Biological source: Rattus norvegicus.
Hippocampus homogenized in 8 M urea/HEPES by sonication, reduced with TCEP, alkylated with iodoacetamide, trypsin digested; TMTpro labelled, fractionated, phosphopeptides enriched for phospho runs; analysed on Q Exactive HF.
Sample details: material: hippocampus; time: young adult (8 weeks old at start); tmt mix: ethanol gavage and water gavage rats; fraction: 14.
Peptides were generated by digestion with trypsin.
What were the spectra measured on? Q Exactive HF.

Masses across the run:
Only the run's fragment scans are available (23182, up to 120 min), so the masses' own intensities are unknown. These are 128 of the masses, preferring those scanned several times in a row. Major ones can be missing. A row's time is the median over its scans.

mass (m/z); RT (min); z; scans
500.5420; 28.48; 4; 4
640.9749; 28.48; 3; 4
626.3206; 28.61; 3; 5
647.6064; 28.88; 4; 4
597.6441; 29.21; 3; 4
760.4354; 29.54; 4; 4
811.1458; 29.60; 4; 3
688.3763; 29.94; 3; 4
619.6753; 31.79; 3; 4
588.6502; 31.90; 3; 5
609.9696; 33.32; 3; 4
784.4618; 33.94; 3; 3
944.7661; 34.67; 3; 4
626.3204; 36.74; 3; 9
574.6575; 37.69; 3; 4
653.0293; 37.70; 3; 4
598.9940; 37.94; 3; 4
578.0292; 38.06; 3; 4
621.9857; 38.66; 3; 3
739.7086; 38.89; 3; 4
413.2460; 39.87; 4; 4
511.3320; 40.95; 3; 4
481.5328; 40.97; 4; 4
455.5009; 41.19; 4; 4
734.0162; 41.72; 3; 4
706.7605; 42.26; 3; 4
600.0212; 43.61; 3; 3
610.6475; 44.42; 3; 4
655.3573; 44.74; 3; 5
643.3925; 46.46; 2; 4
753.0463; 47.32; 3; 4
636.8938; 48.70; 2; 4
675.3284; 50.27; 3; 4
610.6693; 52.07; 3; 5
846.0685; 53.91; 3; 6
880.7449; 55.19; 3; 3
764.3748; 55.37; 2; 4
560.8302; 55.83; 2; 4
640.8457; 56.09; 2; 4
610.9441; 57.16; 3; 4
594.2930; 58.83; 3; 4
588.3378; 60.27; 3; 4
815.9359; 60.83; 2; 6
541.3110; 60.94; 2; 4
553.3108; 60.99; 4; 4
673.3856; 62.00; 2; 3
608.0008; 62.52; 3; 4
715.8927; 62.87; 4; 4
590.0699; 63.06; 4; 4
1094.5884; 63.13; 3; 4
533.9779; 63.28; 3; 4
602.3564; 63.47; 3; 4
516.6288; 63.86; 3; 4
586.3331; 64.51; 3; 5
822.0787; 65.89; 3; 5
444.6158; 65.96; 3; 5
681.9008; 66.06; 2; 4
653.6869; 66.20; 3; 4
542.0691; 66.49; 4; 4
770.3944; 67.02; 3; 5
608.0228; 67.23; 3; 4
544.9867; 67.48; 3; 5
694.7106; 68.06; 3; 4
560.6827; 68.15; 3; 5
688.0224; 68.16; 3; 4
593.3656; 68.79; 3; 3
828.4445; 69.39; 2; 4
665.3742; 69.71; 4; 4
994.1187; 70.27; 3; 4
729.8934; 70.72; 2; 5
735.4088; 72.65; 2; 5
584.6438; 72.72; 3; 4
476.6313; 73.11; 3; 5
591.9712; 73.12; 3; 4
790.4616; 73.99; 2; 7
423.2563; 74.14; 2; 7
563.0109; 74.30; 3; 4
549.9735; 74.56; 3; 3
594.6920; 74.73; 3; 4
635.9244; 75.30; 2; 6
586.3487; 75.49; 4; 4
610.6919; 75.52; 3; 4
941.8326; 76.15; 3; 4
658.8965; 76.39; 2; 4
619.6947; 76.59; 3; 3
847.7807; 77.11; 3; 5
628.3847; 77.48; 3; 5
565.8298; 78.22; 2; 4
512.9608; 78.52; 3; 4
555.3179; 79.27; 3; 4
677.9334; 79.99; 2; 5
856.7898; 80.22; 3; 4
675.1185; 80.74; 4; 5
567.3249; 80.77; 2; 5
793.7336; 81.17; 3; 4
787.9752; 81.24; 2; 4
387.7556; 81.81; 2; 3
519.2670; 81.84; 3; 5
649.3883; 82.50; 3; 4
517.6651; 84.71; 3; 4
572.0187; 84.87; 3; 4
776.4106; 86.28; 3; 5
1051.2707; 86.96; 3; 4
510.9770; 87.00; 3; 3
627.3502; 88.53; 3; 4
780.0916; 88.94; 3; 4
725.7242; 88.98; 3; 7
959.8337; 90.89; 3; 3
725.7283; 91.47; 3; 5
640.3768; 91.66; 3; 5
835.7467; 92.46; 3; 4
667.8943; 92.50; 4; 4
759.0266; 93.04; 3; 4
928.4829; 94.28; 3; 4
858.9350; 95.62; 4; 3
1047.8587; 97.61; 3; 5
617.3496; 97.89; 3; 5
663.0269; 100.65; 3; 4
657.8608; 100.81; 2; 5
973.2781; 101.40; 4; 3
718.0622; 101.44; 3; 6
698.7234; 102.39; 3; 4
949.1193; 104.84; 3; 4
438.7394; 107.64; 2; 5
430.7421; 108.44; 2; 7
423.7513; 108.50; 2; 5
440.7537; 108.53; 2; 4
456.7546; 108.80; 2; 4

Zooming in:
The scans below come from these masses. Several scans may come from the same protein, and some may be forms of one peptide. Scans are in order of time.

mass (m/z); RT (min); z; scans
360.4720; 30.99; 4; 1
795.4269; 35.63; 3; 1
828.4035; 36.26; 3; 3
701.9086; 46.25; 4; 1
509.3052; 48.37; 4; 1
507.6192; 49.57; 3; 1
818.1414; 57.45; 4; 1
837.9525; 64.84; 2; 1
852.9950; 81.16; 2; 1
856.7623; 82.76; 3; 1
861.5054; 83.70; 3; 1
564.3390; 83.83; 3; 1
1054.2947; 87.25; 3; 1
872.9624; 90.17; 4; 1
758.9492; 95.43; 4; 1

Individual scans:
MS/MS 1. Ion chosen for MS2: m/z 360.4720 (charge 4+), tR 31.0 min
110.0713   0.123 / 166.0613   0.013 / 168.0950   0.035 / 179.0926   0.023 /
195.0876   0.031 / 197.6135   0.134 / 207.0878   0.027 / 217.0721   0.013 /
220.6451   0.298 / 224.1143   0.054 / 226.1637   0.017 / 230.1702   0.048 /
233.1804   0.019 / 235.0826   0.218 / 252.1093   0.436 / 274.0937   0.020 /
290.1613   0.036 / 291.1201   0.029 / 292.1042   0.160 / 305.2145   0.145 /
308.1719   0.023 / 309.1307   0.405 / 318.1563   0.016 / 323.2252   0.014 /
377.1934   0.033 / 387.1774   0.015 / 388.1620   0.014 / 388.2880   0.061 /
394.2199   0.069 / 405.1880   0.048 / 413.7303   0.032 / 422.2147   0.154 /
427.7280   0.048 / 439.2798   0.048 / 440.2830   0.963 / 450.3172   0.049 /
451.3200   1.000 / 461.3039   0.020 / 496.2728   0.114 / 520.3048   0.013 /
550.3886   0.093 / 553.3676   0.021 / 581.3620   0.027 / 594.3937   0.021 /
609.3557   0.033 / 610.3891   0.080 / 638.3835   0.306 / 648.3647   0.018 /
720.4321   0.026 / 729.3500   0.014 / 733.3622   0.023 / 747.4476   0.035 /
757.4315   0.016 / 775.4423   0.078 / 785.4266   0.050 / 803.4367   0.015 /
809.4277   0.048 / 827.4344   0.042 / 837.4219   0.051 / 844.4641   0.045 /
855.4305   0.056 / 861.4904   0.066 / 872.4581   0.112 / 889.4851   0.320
Fragment assignments: no assignments
Peptide matches: no reliable match

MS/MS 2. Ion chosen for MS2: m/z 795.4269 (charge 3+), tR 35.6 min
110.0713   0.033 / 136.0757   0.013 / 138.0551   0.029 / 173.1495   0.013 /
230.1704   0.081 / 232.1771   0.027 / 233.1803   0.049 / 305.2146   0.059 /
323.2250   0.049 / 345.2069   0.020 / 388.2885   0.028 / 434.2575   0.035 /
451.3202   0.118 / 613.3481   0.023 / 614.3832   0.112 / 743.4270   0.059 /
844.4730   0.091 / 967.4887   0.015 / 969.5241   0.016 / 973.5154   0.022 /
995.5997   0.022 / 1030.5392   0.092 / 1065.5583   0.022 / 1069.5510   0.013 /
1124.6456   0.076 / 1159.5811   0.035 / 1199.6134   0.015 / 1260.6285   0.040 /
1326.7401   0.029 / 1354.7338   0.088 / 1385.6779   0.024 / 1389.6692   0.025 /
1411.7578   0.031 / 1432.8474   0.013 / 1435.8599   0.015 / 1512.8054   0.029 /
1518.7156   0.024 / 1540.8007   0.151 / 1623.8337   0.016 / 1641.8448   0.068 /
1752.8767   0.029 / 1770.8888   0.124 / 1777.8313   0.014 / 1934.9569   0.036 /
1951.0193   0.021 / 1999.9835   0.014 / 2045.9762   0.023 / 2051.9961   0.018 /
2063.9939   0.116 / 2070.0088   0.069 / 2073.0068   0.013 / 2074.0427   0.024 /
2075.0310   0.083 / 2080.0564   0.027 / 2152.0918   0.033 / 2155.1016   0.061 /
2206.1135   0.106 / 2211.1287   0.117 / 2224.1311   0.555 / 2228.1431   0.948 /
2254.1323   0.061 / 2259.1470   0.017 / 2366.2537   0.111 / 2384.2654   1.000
Fragment assignments:
451.3202 → y1
614.3832 → y2
743.4270 → y3
844.4730 → y4
973.5154 → y5
1030.5392 → y6
1159.5811 → y7
1260.6285 → y8
1389.6692 → y9
1518.7156 → y10
1951.0193 → y11
434.2575 → b1
995.5997 → b3
1124.6456 → b4
613.3481 → b5^2
1354.7338 → b6
1411.7578 → b7
1540.8007 → b8
1641.8448 → b9
1770.8888 → b10
967.4887 → b11^2
1623.8337 → b9-H2O
1752.8767 → b10-H2O
1326.7401 → a6
1512.8054 → a8
2384.2654 → precursor
136.0757 → Y immonium
305.2146 → tag ion
Peptide matches:
#1 (tmtpro)-EK(tmtpro)EETEGETEYK(tmtpro)	0.99

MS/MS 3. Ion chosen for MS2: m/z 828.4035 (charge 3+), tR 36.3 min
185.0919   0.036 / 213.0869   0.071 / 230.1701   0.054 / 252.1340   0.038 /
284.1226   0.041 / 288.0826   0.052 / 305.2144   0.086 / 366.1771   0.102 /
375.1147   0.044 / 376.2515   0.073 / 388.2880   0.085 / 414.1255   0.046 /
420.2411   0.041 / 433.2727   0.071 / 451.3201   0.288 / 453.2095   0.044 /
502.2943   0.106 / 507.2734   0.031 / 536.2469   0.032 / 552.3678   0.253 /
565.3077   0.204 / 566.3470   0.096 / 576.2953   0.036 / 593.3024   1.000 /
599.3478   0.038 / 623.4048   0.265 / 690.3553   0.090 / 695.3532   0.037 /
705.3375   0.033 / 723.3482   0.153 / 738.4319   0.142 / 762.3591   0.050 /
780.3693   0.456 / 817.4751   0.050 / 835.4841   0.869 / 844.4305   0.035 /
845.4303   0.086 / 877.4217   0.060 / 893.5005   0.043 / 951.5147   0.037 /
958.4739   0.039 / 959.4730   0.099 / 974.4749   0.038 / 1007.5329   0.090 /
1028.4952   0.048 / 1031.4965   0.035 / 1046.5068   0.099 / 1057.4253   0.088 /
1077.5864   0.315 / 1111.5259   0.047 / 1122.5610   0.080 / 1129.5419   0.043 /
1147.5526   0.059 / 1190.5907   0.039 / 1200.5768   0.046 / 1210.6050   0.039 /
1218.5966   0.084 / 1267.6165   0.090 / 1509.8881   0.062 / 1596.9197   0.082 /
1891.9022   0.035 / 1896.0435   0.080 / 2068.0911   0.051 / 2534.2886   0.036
Fragment assignments:
451.3201 → y1
552.3678 → y2
623.4048 → y3
738.4319 → y4
835.4841 → y5
1007.5329 → y7
376.2515 → b1
433.2727 → b2
593.3024 → b3
690.3553 → b4
844.4305 → b6
817.4751 → y5-H2O
1190.5907 → y9-H2O
565.3077 → a3
185.0919 → int(DP-CO)
213.0869 → int(DP)
252.1340 → int(PPG)
284.1226 → int(PDA)
305.2144 → tag ion
Peptide matches:
#1 (tmtpro)-AGC(cam)PPGN(deam)STAGSNGDPDATK(tmtpro)	0.85
#2 (tmtpro)-AGC(cam)PPGNSTAGSN(deam)GDPDATK(tmtpro)	0.10

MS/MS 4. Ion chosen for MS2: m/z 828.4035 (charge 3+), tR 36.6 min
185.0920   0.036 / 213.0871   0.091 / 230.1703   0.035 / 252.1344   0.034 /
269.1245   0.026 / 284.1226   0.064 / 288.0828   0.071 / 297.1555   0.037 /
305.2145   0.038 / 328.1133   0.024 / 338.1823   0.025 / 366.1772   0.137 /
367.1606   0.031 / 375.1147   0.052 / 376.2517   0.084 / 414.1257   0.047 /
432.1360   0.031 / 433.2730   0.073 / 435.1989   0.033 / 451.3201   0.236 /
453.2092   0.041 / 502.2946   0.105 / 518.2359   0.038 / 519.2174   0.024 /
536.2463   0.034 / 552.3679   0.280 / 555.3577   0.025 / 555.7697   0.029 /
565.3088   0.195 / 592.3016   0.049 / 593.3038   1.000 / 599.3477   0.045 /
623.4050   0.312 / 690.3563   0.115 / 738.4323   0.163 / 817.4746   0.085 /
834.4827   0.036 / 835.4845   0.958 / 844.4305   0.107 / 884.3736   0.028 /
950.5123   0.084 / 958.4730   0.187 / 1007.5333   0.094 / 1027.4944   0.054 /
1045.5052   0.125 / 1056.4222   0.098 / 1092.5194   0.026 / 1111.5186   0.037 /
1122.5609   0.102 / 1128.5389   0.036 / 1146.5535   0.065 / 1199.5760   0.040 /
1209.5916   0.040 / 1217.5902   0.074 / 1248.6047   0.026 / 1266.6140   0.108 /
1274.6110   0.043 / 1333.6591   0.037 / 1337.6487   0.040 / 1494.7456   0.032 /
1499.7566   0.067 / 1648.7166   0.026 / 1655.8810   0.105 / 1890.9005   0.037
Same precursor as scan 3 and at about the same time. A modification may sit on another residue here, which would move the fragments between the two sites. Shared peaks include that scan's b4, b6, y1, y2, y3, y4, y5 and y7.
Fragment assignments:
451.3201 → y1
552.3679 → y2
623.4050 → y3
738.4323 → y4
835.4845 → y5
950.5123 → y6
1007.5333 → y7
1122.5609 → y8
1209.5916 → y9
1266.6140 → y10
1337.6487 → y11
1890.9005 → y17
376.2517 → b1
433.2730 → b2
593.3038 → b3
690.3563 → b4
844.4305 → b6
958.4730 → b7
1045.5052 → b8
1146.5535 → b9
1217.5902 → b10
1274.6110 → b11
1648.7166 → b15
817.4746 → y5-H2O
1248.6047 → y10-H2O
1027.4944 → b8-H2O
1128.5389 → b9-H2O
1199.5760 → b10-H2O
565.3088 → a3
185.0920 → int(DP-CO)
213.0871 → int(DP)
252.1344 → int(PPG)
269.1245 → int(PGN)
284.1226 → int(PDA)
288.0828 → int(N(deam)GD)
328.1133 → int(DPD)
366.1772 → int(PPGN)
375.1147 → int(SN(deam)GD)
453.2092 → int(PPGNS)
305.2145 → tag ion
Peptide matches:
#1 (tmtpro)-AGC(cam)PPGNSTAGSN(deam)GDPDATK(tmtpro)	0.99

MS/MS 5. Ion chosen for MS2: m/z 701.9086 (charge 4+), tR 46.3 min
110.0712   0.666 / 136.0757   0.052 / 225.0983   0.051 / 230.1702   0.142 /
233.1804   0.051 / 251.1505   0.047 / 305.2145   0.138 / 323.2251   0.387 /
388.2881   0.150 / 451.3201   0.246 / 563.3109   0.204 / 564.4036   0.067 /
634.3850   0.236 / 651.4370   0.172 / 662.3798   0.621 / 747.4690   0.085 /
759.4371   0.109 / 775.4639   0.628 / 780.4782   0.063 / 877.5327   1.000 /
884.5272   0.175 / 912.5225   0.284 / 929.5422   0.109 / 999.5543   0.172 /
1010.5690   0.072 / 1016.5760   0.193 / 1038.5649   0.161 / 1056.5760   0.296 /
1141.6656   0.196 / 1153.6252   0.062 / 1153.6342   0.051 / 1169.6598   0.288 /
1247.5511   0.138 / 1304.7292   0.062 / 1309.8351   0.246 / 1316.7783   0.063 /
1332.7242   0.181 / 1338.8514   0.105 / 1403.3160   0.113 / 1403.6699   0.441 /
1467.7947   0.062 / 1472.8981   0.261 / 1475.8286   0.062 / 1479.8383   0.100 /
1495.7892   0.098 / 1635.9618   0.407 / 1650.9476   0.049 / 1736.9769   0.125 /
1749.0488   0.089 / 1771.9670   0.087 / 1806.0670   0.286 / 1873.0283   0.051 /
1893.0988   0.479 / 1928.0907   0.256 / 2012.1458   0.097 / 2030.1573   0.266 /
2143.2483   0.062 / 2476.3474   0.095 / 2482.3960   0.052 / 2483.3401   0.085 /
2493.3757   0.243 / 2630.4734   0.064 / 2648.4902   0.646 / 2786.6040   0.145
Fragment assignments:
451.3201 → y1
564.4036 → y2
651.4370 → y3
780.4782 → y4
877.5327 → y5
1309.8351 → y6
1472.8981 → y7
1635.9618 → y8
1749.0488 → y9
1806.0670 → y10
1893.0988 → y11
2030.1573 → y12
2143.2483 → y13
563.3109 → b3
662.3798 → b4
775.4639 → b5
912.5225 → b6
999.5543 → b7
1056.5760 → b8
1169.6598 → b9
1332.7242 → b10
1495.7892 → b11
1928.0907 → b12
2012.1458 → y12-H2O
1141.6656 → y15-NH3^2
1038.5649 → b8-H2O
634.3850 → a4
747.4690 → a5
884.5272 → a6
1304.7292 → a10
1467.7947 → a11
225.0983 → int(HS)
251.1505 → int(IH)
759.4371 → int(YYK(tmtpro))
110.0712 → H immonium
136.0757 → Y immonium
305.2145 → tag ion
Peptide matches:
#1 (tmtpro)-NSGVIHSGIYYK(tmtpro)PESLK(tmtpro)	0.99

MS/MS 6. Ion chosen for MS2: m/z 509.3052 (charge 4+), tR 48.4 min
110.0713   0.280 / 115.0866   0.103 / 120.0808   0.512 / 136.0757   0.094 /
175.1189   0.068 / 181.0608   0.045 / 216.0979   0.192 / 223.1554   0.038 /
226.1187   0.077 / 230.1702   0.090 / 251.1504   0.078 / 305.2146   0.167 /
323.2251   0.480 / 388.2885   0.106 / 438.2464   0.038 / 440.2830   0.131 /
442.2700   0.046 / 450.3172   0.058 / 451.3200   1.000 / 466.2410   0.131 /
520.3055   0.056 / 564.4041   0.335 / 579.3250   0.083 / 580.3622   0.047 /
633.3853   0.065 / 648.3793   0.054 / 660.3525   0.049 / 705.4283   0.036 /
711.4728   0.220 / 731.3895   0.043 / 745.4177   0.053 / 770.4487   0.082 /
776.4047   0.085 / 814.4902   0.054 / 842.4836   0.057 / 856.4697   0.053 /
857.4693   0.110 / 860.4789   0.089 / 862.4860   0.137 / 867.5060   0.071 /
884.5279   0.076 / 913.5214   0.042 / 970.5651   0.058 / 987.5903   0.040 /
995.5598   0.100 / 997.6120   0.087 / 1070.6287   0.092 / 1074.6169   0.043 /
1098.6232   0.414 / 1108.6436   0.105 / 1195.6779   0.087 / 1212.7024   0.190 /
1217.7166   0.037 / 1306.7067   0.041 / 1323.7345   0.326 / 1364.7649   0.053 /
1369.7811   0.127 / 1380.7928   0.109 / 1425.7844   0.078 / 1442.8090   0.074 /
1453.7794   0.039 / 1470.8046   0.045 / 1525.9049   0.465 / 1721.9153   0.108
Fragment assignments:
451.3200 → y1
564.4041 → y2
711.4728 → y3
520.3055 → b2
633.3853 → b3
770.4487 → b4
442.2700 → b5^2
970.5651 → b6
1098.6232 → b7
1195.6779 → b8
1323.7345 → b9
1470.8046 → b10
1306.7067 → b9-NH3
1453.7794 → b10-NH3
1070.6287 → a7
1442.8090 → a10
216.0979 → int(SQ)
223.1554 → int(IH-CO)
226.1187 → int(QP)
251.1504 → int(IH)
466.2410 → int(HISQ)
110.0713 → H immonium
120.0808 → F immonium
305.2146 → tag ion
Peptide matches:
#1 (tmtpro)-SQIHISQPQFLK(tmtpro)	0.99

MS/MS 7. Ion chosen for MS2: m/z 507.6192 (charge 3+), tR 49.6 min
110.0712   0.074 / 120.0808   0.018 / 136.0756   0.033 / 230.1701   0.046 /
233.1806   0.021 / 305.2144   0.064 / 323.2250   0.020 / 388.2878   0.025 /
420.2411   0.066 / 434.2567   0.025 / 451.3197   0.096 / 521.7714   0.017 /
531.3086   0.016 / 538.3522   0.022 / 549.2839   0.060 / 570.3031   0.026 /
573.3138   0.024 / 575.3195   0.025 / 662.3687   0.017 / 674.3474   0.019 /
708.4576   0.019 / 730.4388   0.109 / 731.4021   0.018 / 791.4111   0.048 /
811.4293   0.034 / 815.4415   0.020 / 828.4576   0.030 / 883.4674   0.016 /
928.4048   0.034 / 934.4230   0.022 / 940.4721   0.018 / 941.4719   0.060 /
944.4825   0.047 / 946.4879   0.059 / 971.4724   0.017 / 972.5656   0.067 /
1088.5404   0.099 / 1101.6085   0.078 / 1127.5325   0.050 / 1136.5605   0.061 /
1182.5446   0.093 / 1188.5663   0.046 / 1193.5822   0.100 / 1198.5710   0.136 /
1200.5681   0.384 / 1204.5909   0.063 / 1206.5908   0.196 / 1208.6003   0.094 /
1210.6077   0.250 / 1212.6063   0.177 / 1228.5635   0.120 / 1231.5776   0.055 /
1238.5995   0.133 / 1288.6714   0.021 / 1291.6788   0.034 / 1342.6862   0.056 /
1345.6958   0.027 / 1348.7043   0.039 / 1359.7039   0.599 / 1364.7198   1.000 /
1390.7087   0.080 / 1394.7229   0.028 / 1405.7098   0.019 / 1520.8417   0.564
Fragment assignments:
451.3197 → y1
708.4576 → y4
972.5656 → y6
1101.6085 → y7
420.2411 → b1
549.2839 → b2
662.3687 → b3
1520.8417 → precursor
305.2144 → tag ion
Peptide matches:
#1 (tmtpro)-DEIESAVK(tmtpro) and a sodium ion in place of a proton (+21.982 Da), position not fixed by the fragments	0.40
#2 none of these	0.60

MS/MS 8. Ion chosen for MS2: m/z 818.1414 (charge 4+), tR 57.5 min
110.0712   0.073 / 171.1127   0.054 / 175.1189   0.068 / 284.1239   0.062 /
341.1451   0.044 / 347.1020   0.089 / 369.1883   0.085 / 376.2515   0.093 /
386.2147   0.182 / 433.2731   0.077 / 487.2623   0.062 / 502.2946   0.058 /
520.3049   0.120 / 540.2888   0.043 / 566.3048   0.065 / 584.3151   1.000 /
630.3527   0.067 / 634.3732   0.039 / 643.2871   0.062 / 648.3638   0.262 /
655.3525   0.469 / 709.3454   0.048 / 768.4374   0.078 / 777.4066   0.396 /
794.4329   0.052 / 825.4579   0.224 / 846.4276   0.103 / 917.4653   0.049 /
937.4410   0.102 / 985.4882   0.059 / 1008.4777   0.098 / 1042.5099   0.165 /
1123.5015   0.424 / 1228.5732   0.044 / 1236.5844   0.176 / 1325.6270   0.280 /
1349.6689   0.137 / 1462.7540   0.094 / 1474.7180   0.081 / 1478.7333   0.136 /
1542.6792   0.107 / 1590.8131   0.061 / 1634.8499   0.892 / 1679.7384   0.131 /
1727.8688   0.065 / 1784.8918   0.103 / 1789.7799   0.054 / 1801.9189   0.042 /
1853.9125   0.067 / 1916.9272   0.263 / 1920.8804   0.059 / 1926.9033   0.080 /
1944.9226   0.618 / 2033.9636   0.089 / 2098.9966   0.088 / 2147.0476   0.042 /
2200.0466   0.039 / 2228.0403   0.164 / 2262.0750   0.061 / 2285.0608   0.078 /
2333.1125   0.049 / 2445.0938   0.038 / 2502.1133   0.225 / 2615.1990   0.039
Fragment assignments:
175.1189 → y1
386.2147 → y3
487.2623 → y4
584.3151 → y5
655.3525 → y6
768.4374 → y7
825.4579 → y8
985.4882 → y9
1042.5099 → y10
1228.5732 → y12
1325.6270 → y13
1542.6792 → y15
1679.7384 → y16
1920.8804 → y18
2033.9636 → y19
2147.0476 → y20
2262.0750 → y21
2333.1125 → y22
376.2515 → b1
433.2731 → b2
520.3049 → b3
648.3638 → b4
777.4066 → b5
937.4410 → b6
1008.4777 → b7
1123.5015 → b8
1236.5844 → b9
1349.6689 → b10
1462.7540 → b11
1590.8131 → b12
1727.8688 → b13
1784.8918 → b14
1944.9226 → b15
2098.9966 → b17
2228.0403 → b18
2285.0608 → b19
2445.0938 → b20
2502.1133 → b21
2615.1990 → b22
369.1883 → y3-NH3
566.3048 → y5-H2O
1789.7799 → y17-H2O
502.2946 → b3-H2O
630.3527 → b4-H2O
1926.9033 → b15-H2O
1916.9272 → a15
2200.0466 → a18
171.1127 → int(GL)
284.1239 → int(PGE)
341.1451 → int(PGEG)
347.1020 → int(C(cam)AD)
110.0712 → H immonium
Peptide matches:
#1 (tmtpro)-AGSQEC(cam)ADILIQHGC(cam)PGEGC(cam)GLAPTPNR	0.99

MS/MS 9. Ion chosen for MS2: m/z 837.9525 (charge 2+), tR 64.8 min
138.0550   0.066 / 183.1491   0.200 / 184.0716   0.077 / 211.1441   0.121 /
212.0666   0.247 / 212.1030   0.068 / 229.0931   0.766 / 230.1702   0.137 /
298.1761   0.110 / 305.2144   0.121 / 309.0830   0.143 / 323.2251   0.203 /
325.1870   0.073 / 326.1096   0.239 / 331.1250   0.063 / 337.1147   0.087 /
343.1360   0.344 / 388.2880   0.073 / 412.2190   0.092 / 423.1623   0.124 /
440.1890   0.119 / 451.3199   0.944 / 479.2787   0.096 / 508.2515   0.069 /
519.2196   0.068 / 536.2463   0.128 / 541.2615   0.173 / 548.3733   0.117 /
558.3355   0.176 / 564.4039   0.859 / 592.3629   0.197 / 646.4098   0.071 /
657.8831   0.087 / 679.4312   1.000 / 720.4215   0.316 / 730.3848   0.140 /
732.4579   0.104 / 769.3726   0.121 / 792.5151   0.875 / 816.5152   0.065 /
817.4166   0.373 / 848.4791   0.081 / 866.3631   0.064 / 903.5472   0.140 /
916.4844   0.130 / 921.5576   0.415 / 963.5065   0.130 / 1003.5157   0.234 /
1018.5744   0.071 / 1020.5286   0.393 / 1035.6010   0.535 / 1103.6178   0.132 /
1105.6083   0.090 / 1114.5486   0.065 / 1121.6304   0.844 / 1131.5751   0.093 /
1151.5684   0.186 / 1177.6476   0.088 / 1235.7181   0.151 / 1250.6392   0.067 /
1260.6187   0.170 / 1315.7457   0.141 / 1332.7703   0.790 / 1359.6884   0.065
Fragment assignments:
451.3199 → y1
564.4039 → y2
679.4312 → y3
792.5151 → y4
921.5576 → y5
1035.6010 → y6
1235.7181 → y8
1332.7703 → y9
229.0931 → b2
343.1360 → b3
440.1890 → b4
903.5472 → y5-H2O
1018.5744 → y6-NH3
1105.6083 → y7-NH3
1315.7457 → y9-NH3
657.8831 → y9-H2O^2
212.0666 → b2-NH3
326.1096 → b3-NH3
423.1623 → b4-NH3
536.2463 → b5-NH3
866.3631 → b8-NH3
183.1491 → int(PL-CO)
211.1441 → int(PL)
212.1030 → int(NP)
298.1761 → int(PLS)
325.1870 → int(NPL)
331.1250 → int(SNE)
412.2190 → int(NPLS)
541.2615 → int(PLSNE)
305.2144 → tag ion
Peptide matches:
#1 NNNPLSNELDLK(tmtpro)	0.99

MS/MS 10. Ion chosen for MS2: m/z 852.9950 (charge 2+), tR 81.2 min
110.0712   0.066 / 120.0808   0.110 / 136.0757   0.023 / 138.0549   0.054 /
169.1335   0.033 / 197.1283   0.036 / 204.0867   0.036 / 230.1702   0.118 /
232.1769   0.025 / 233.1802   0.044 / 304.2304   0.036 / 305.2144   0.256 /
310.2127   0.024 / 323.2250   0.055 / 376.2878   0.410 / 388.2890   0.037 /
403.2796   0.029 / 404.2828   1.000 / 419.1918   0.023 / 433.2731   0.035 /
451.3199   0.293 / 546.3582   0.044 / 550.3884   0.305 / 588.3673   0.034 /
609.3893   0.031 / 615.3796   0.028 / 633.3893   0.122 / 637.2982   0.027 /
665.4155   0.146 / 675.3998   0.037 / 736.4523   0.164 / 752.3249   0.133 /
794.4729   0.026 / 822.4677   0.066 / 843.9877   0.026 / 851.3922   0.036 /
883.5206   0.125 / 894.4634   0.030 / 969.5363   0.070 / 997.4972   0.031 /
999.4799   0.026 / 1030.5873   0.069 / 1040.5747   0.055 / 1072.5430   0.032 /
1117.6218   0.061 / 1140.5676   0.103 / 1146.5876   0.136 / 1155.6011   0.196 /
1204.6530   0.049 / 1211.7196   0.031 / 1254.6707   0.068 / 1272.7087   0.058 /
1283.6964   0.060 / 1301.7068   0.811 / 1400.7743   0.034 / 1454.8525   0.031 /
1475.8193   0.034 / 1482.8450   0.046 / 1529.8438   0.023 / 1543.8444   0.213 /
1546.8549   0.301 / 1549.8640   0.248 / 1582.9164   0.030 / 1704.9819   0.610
Fragment assignments:
451.3199 → y1
550.3884 → y2
665.4155 → y3
736.4523 → y4
883.5206 → y5
1030.5873 → y6
1117.6218 → y7
1204.6530 → y8
1301.7068 → y9
404.2828 → b1
588.3673 → b3
675.3998 → b4
822.4677 → b5
969.5363 → b6
1040.5747 → b7
1155.6011 → b8
1254.6707 → b9
1283.6964 → y9-H2O
376.2878 → a1
794.4729 → a5
843.9877 → precursor-H2O^2
1704.9819 → precursor
419.1918 → int(PSSF)
637.2982 → int(PSSFFA)
120.0808 → F immonium
305.2144 → tag ion
Peptide matches:
#1 (tmtpro)-VPSSFFADVK(tmtpro)	0.99

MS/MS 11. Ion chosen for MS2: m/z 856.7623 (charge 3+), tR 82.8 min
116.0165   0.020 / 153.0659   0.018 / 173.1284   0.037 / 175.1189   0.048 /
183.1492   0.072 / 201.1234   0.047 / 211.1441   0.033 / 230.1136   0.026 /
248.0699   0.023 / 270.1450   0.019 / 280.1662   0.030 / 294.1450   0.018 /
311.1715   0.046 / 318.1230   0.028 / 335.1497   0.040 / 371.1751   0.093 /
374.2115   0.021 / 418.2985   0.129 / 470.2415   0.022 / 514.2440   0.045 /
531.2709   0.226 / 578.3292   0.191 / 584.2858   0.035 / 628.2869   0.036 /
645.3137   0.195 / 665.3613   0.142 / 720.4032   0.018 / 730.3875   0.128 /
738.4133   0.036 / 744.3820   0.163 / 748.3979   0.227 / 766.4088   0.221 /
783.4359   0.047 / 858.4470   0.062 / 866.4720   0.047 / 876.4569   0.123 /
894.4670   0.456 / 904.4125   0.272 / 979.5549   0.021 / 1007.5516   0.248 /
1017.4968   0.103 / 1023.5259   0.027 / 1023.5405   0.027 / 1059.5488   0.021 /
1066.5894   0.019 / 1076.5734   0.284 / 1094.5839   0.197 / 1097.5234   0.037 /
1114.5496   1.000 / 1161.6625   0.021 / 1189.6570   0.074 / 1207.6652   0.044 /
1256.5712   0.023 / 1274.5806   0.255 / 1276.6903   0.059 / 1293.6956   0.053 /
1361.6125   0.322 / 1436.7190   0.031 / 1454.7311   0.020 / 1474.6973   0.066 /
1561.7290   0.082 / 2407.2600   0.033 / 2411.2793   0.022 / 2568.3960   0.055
Fragment assignments:
175.1189 → y1
335.1497 → y2
531.2709 → y4
645.3137 → y5
744.3820 → y6
904.4125 → y7
1017.4968 → y8
1114.5496 → y9
1274.5806 → y10
1361.6125 → y11
1474.6973 → y12
1561.7290 → y13
418.2985 → b1
578.3292 → b2
665.3613 → b3
766.4088 → b4
894.4670 → b5
1007.5516 → b6
1094.5839 → b7
1207.6652 → b8
1454.7311 → b10
318.1230 → y2-NH3
514.2440 → y4-NH3
628.2869 → y5-NH3
1097.5234 → y9-NH3
748.3979 → b4-H2O
876.4569 → b5-H2O
1076.5734 → b7-H2O
1189.6570 → b8-H2O
1276.6903 → b9-H2O
1436.7190 → b10-H2O
738.4133 → a4
866.4720 → a5
979.5549 → a6
1066.5894 → a7
173.1284 → int(LS-CO)
183.1492 → int(PL-CO)
201.1234 → int(LS)
211.1441 → int(PL)
230.1136 → int(TQ)
248.0699 → int(C(cam)S)
311.1715 → int(VNP)
371.1751 → int(C(cam)PL)
470.2415 → int(PLC(cam)V)
584.2858 → int(PLC(cam)VN)
Peptide matches:
#1 (tmtpro)-LC(cam)STQLSLSC(cam)PLC(cam)VNPVC(cam)R	0.99

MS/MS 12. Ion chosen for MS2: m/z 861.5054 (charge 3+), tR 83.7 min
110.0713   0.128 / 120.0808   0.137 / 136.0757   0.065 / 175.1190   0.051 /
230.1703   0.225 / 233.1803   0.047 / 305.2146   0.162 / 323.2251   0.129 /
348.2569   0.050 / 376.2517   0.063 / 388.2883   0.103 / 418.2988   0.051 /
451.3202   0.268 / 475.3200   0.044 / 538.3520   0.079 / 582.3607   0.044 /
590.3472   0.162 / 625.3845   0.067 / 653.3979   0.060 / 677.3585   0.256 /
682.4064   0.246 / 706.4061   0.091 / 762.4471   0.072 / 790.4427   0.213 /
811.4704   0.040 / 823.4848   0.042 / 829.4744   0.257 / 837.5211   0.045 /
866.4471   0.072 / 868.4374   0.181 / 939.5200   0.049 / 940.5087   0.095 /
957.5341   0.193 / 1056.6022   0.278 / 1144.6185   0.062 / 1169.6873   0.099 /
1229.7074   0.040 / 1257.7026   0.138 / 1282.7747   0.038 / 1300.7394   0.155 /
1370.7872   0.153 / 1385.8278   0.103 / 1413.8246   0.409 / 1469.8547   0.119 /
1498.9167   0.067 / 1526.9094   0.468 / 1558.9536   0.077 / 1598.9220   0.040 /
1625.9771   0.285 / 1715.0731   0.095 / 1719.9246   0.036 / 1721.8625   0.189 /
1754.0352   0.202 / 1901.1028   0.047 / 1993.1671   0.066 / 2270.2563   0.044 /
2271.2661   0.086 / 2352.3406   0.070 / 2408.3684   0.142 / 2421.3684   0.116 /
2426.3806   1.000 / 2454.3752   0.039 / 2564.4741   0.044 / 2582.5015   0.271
Fragment assignments:
451.3202 → y1
538.3520 → y2
625.3845 → y3
682.4064 → y4
829.4744 → y5
957.5341 → y6
1056.6022 → y7
1169.6873 → y8
1282.7747 → y9
1715.0731 → y10
1993.1671 → y12
475.3200 → b2
590.3472 → b3
868.4374 → b5
1300.7394 → b6
1413.8246 → b7
1526.9094 → b8
1625.9771 → b9
1754.0352 → b10
1901.1028 → b11
811.4704 → y5-H2O
939.5200 → y6-H2O
940.5087 → y6-NH3
1385.8278 → a7
1498.9167 → a8
2582.5015 → precursor
120.0808 → F immonium
136.0757 → Y immonium
305.2146 → tag ion
Peptide matches:
#1 (tmtpro)-GIDYDK(tmtpro)LIVQFGSSK(tmtpro)	0.98

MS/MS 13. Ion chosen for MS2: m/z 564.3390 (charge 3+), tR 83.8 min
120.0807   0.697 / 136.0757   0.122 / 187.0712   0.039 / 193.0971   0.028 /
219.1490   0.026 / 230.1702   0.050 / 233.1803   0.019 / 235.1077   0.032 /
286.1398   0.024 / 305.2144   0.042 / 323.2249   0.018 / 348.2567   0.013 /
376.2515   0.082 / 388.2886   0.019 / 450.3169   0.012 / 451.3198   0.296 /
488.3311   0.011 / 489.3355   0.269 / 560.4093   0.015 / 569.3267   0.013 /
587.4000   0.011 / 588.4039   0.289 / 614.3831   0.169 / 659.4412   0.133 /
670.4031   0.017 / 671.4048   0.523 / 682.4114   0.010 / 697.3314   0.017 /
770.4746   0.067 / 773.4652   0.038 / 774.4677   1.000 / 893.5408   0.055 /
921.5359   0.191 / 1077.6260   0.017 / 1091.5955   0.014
Fragment assignments:
451.3198 → y1
614.3831 → y2
671.4048 → y3
770.4746 → y4
376.2515 → b1
489.3355 → b2
588.4039 → b3
659.4412 → b4
774.4677 → b5
921.5359 → b6
1077.6260 → b8
348.2567 → a1
560.4093 → a3
893.5408 → a6
187.0712 → int(AD)
286.1398 → int(VAD)
120.0807 → F immonium
136.0757 → Y immonium
305.2144 → tag ion
Peptide matches:
#1 (tmtpro)-ALVADFVGYK(tmtpro)	0.99

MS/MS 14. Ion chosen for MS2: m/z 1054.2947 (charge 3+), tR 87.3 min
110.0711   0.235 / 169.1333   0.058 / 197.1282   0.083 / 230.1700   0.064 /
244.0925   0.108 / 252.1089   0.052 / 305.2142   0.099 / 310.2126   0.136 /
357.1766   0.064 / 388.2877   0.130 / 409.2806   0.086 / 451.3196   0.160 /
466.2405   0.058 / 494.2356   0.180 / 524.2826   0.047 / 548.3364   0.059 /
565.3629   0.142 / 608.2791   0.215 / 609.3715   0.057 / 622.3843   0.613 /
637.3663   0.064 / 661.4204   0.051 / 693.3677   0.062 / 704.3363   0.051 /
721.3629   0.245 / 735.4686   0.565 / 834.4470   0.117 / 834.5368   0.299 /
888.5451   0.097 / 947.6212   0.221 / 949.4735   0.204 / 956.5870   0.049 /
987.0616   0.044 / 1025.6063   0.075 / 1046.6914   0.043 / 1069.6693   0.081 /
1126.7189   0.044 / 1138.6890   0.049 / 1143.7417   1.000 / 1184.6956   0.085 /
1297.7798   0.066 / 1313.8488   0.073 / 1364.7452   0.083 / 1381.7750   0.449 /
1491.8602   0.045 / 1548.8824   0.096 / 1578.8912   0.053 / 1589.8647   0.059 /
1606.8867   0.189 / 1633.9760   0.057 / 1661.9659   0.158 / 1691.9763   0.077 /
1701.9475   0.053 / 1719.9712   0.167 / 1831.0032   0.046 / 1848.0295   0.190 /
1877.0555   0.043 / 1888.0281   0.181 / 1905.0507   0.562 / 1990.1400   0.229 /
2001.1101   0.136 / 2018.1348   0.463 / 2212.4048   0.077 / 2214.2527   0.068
Fragment assignments:
451.3196 → y1
565.3629 → y2
622.3843 → y3
735.4686 → y4
834.5368 → y5
947.6212 → y6
1046.6914 → y7
1143.7417 → y8
1313.8488 → y10
2212.4048 → y15
244.0925 → b2
357.1766 → b3
494.2356 → b4
608.2791 → b5
721.3629 → b6
834.4470 → b7
949.4735 → b8
1381.7750 → b9
1606.8867 → b11
1719.9712 → b12
1848.0295 → b13
1905.0507 → b14
2018.1348 → b15
2214.2527 → b17
548.3364 → y2-NH3
1126.7189 → y8-NH3
704.3363 → b6-NH3
1364.7452 → b9-NH3
1589.8647 → b11-NH3
1701.9475 → b12-H2O
1831.0032 → b13-NH3
1888.0281 → b14-NH3
2001.1101 → b15-NH3
466.2405 → a4
693.3677 → a6
1578.8912 → a11
1691.9763 → a12
1877.0555 → a14
1990.1400 → a15
169.1333 → int(PV-CO)
197.1282 → int(PV)
252.1089 → int(HN)
310.2126 → int(IPV)
409.2806 → int(PVLV)
524.2826 → int(PQLQG)
637.3663 → int(PQLQGI)
661.4204 → int(LDK(tmtpro))
110.0711 → H immonium
305.2142 → tag ion
Peptide matches:
#1 NELHNLLDK(tmtpro)PQLQGIPVLVLGNK(tmtpro)	0.99

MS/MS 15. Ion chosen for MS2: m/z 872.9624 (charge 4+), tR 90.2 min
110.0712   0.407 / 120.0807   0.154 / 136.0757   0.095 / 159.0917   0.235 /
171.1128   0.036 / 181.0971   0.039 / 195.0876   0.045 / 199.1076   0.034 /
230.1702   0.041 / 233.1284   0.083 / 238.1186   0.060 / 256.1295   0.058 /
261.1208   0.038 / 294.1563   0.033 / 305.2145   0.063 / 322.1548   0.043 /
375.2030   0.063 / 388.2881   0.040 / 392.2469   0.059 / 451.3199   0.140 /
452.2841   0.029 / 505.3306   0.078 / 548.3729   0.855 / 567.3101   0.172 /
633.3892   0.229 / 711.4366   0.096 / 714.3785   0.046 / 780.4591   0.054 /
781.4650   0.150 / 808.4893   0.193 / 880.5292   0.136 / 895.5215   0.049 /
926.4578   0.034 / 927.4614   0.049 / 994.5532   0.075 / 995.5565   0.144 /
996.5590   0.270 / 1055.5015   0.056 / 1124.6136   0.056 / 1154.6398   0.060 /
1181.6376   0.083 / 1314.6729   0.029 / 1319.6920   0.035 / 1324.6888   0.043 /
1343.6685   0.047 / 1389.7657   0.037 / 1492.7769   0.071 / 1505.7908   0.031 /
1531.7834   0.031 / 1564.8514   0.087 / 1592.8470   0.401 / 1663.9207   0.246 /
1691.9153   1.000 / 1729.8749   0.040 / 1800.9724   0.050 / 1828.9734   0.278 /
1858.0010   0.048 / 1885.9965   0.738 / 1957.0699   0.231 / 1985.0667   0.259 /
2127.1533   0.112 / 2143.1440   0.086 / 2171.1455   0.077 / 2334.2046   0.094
Fragment assignments:
451.3199 → y1
548.3729 → y2
711.4366 → y3
808.4893 → y4
895.5215 → y5
1319.6920 → y8
452.2841 → b1
567.3101 → b2
714.3785 → b3
926.4578 → b5
1055.5015 → b6
1324.6888 → b8
1492.7769 → b10
294.1563 → int(VHG)
110.0712 → H immonium
120.0807 → F immonium
136.0757 → Y immonium
159.0917 → W immonium
305.2145 → tag ion
Peptide matches:
#1 (tmtpro)-FDFPDELRPAVVHGVWYFNSPYPK(tmtpro)	0.99

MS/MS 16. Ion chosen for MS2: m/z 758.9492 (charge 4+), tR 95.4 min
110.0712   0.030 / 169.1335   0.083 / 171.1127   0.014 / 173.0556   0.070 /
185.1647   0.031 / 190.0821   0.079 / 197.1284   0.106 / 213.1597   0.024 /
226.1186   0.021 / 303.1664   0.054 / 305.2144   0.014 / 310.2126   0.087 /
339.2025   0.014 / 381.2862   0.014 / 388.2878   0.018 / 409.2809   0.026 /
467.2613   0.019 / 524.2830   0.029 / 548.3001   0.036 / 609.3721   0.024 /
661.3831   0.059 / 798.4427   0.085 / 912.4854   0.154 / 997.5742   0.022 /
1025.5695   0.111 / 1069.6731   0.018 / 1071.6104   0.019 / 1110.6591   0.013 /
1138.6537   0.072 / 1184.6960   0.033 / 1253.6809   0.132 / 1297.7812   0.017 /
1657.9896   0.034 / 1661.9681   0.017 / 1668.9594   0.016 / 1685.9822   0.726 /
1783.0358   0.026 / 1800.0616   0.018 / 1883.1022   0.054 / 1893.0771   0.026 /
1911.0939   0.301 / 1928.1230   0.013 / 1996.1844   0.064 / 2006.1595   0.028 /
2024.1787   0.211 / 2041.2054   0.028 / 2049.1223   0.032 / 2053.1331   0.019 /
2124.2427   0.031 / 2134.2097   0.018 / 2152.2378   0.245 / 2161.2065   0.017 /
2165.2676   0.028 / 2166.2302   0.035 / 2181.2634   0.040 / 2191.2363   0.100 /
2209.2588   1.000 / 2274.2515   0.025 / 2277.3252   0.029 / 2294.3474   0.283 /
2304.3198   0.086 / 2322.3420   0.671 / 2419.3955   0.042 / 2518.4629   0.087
Fragment assignments:
190.0821 → y2
303.1664 → y3
548.3001 → b2
661.3831 → b3
798.4427 → b4
912.4854 → b5
1025.5695 → b6
1138.6537 → b7
1253.6809 → b8
1685.9822 → b9
1783.0358 → b10
1911.0939 → b11
2024.1787 → b12
2152.2378 → b13
2209.2588 → b14
2322.3420 → b15
2419.3955 → b16
2518.4629 → b17
173.0556 → y2-NH3
1668.9594 → b9-NH3
1893.0771 → b11-H2O
2006.1595 → b12-H2O
2134.2097 → b13-H2O
2191.2363 → b14-H2O
2304.3198 → b15-H2O
997.5742 → a6
1110.6591 → a7
1657.9896 → a9
1883.1022 → a11
1996.1844 → a12
2124.2427 → a13
2181.2634 → a14
2294.3474 → a15
169.1335 → int(PV-CO)
171.1127 → int(GI)
185.1647 → int(VL-CO)
197.1284 → int(PV)
213.1597 → int(VL)
226.1186 → int(PQ)
310.2126 → int(IPV)
339.2025 → int(PQL)
409.2809 → int(PVLV)
467.2613 → int(PQLQ)
524.2830 → int(PQLQG)
110.0712 → H immonium
305.2144 → tag ion
Peptide matches:
#1 (tmtpro)-NELHNLLDK(tmtpro)PQLQGIPVLVLGN	0.99

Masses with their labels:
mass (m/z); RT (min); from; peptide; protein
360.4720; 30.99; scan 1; unknown; -
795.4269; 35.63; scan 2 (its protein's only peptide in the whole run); (tmtpro)-EK(tmtpro)EETEGETEYK(tmtpro); Cir1 (rests on one peptide)
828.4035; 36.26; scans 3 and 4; (tmtpro)-AGC(cam)PPGNSTAGSN(deam)GDPDATK(tmtpro); Wars1
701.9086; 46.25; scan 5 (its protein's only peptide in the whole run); (tmtpro)-NSGVIHSGIYYK(tmtpro)PESLK(tmtpro); L2hgdh (rests on one peptide)
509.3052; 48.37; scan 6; (tmtpro)-SQIHISQPQFLK(tmtpro); Tenm2
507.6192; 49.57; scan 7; (tmtpro)-DEIESAVK(tmtpro), carrying a sodium ion in place of a proton (+21.982 Da) at an undetermined site (only a guess); Wars1, if the peptide is right
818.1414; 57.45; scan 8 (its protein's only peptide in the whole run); (tmtpro)-AGSQEC(cam)ADILIQHGC(cam)PGEGC(cam)GLAPTPNR; Agap3 (rests on one peptide)
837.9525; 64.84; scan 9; NNNPLSNELDLK(tmtpro); Tenm2
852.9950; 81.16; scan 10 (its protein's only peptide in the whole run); (tmtpro)-VPSSFFADVK(tmtpro); Ptprn2 (rests on one peptide)
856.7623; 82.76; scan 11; (tmtpro)-LC(cam)STQLSLSC(cam)PLC(cam)VNPVC(cam)R; Fech
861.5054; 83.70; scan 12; (tmtpro)-GIDYDK(tmtpro)LIVQFGSSK(tmtpro); Wars1
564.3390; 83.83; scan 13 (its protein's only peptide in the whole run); (tmtpro)-ALVADFVGYK(tmtpro); Bcl2l2 (rests on one peptide)
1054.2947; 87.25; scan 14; NELHNLLDK(tmtpro)PQLQGIPVLVLGNK(tmtpro); Arl8b
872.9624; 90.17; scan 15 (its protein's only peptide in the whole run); (tmtpro)-FDFPDELRPAVVHGVWYFNSPYPK(tmtpro); Mag (rests on one peptide)
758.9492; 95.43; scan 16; (tmtpro)-NELHNLLDK(tmtpro)PQLQGIPVLVLGN; Arl8b

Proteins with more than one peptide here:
- Scans 3, 4 and 12: 2 peptides of Tryptophan--tRNA ligase, cytoplasmic (Wars1, Q6P7B0). These scans cover residues 64-83 and 101-115 of its 481 residues. Scan 7 may belong here too.
- Scans 6 and 9: 2 peptides of Teneurin-2 (Tenm2, Q9R1K2). These scans cover residues 469-480 and 2462-2473 of its 2774 residues.
- Scans 14 and 16: 2 peptides of ADP-ribosylation factor-like protein 8B (Arl8b, Q66HA6). These scans cover residues 109-131 of its 186 residues.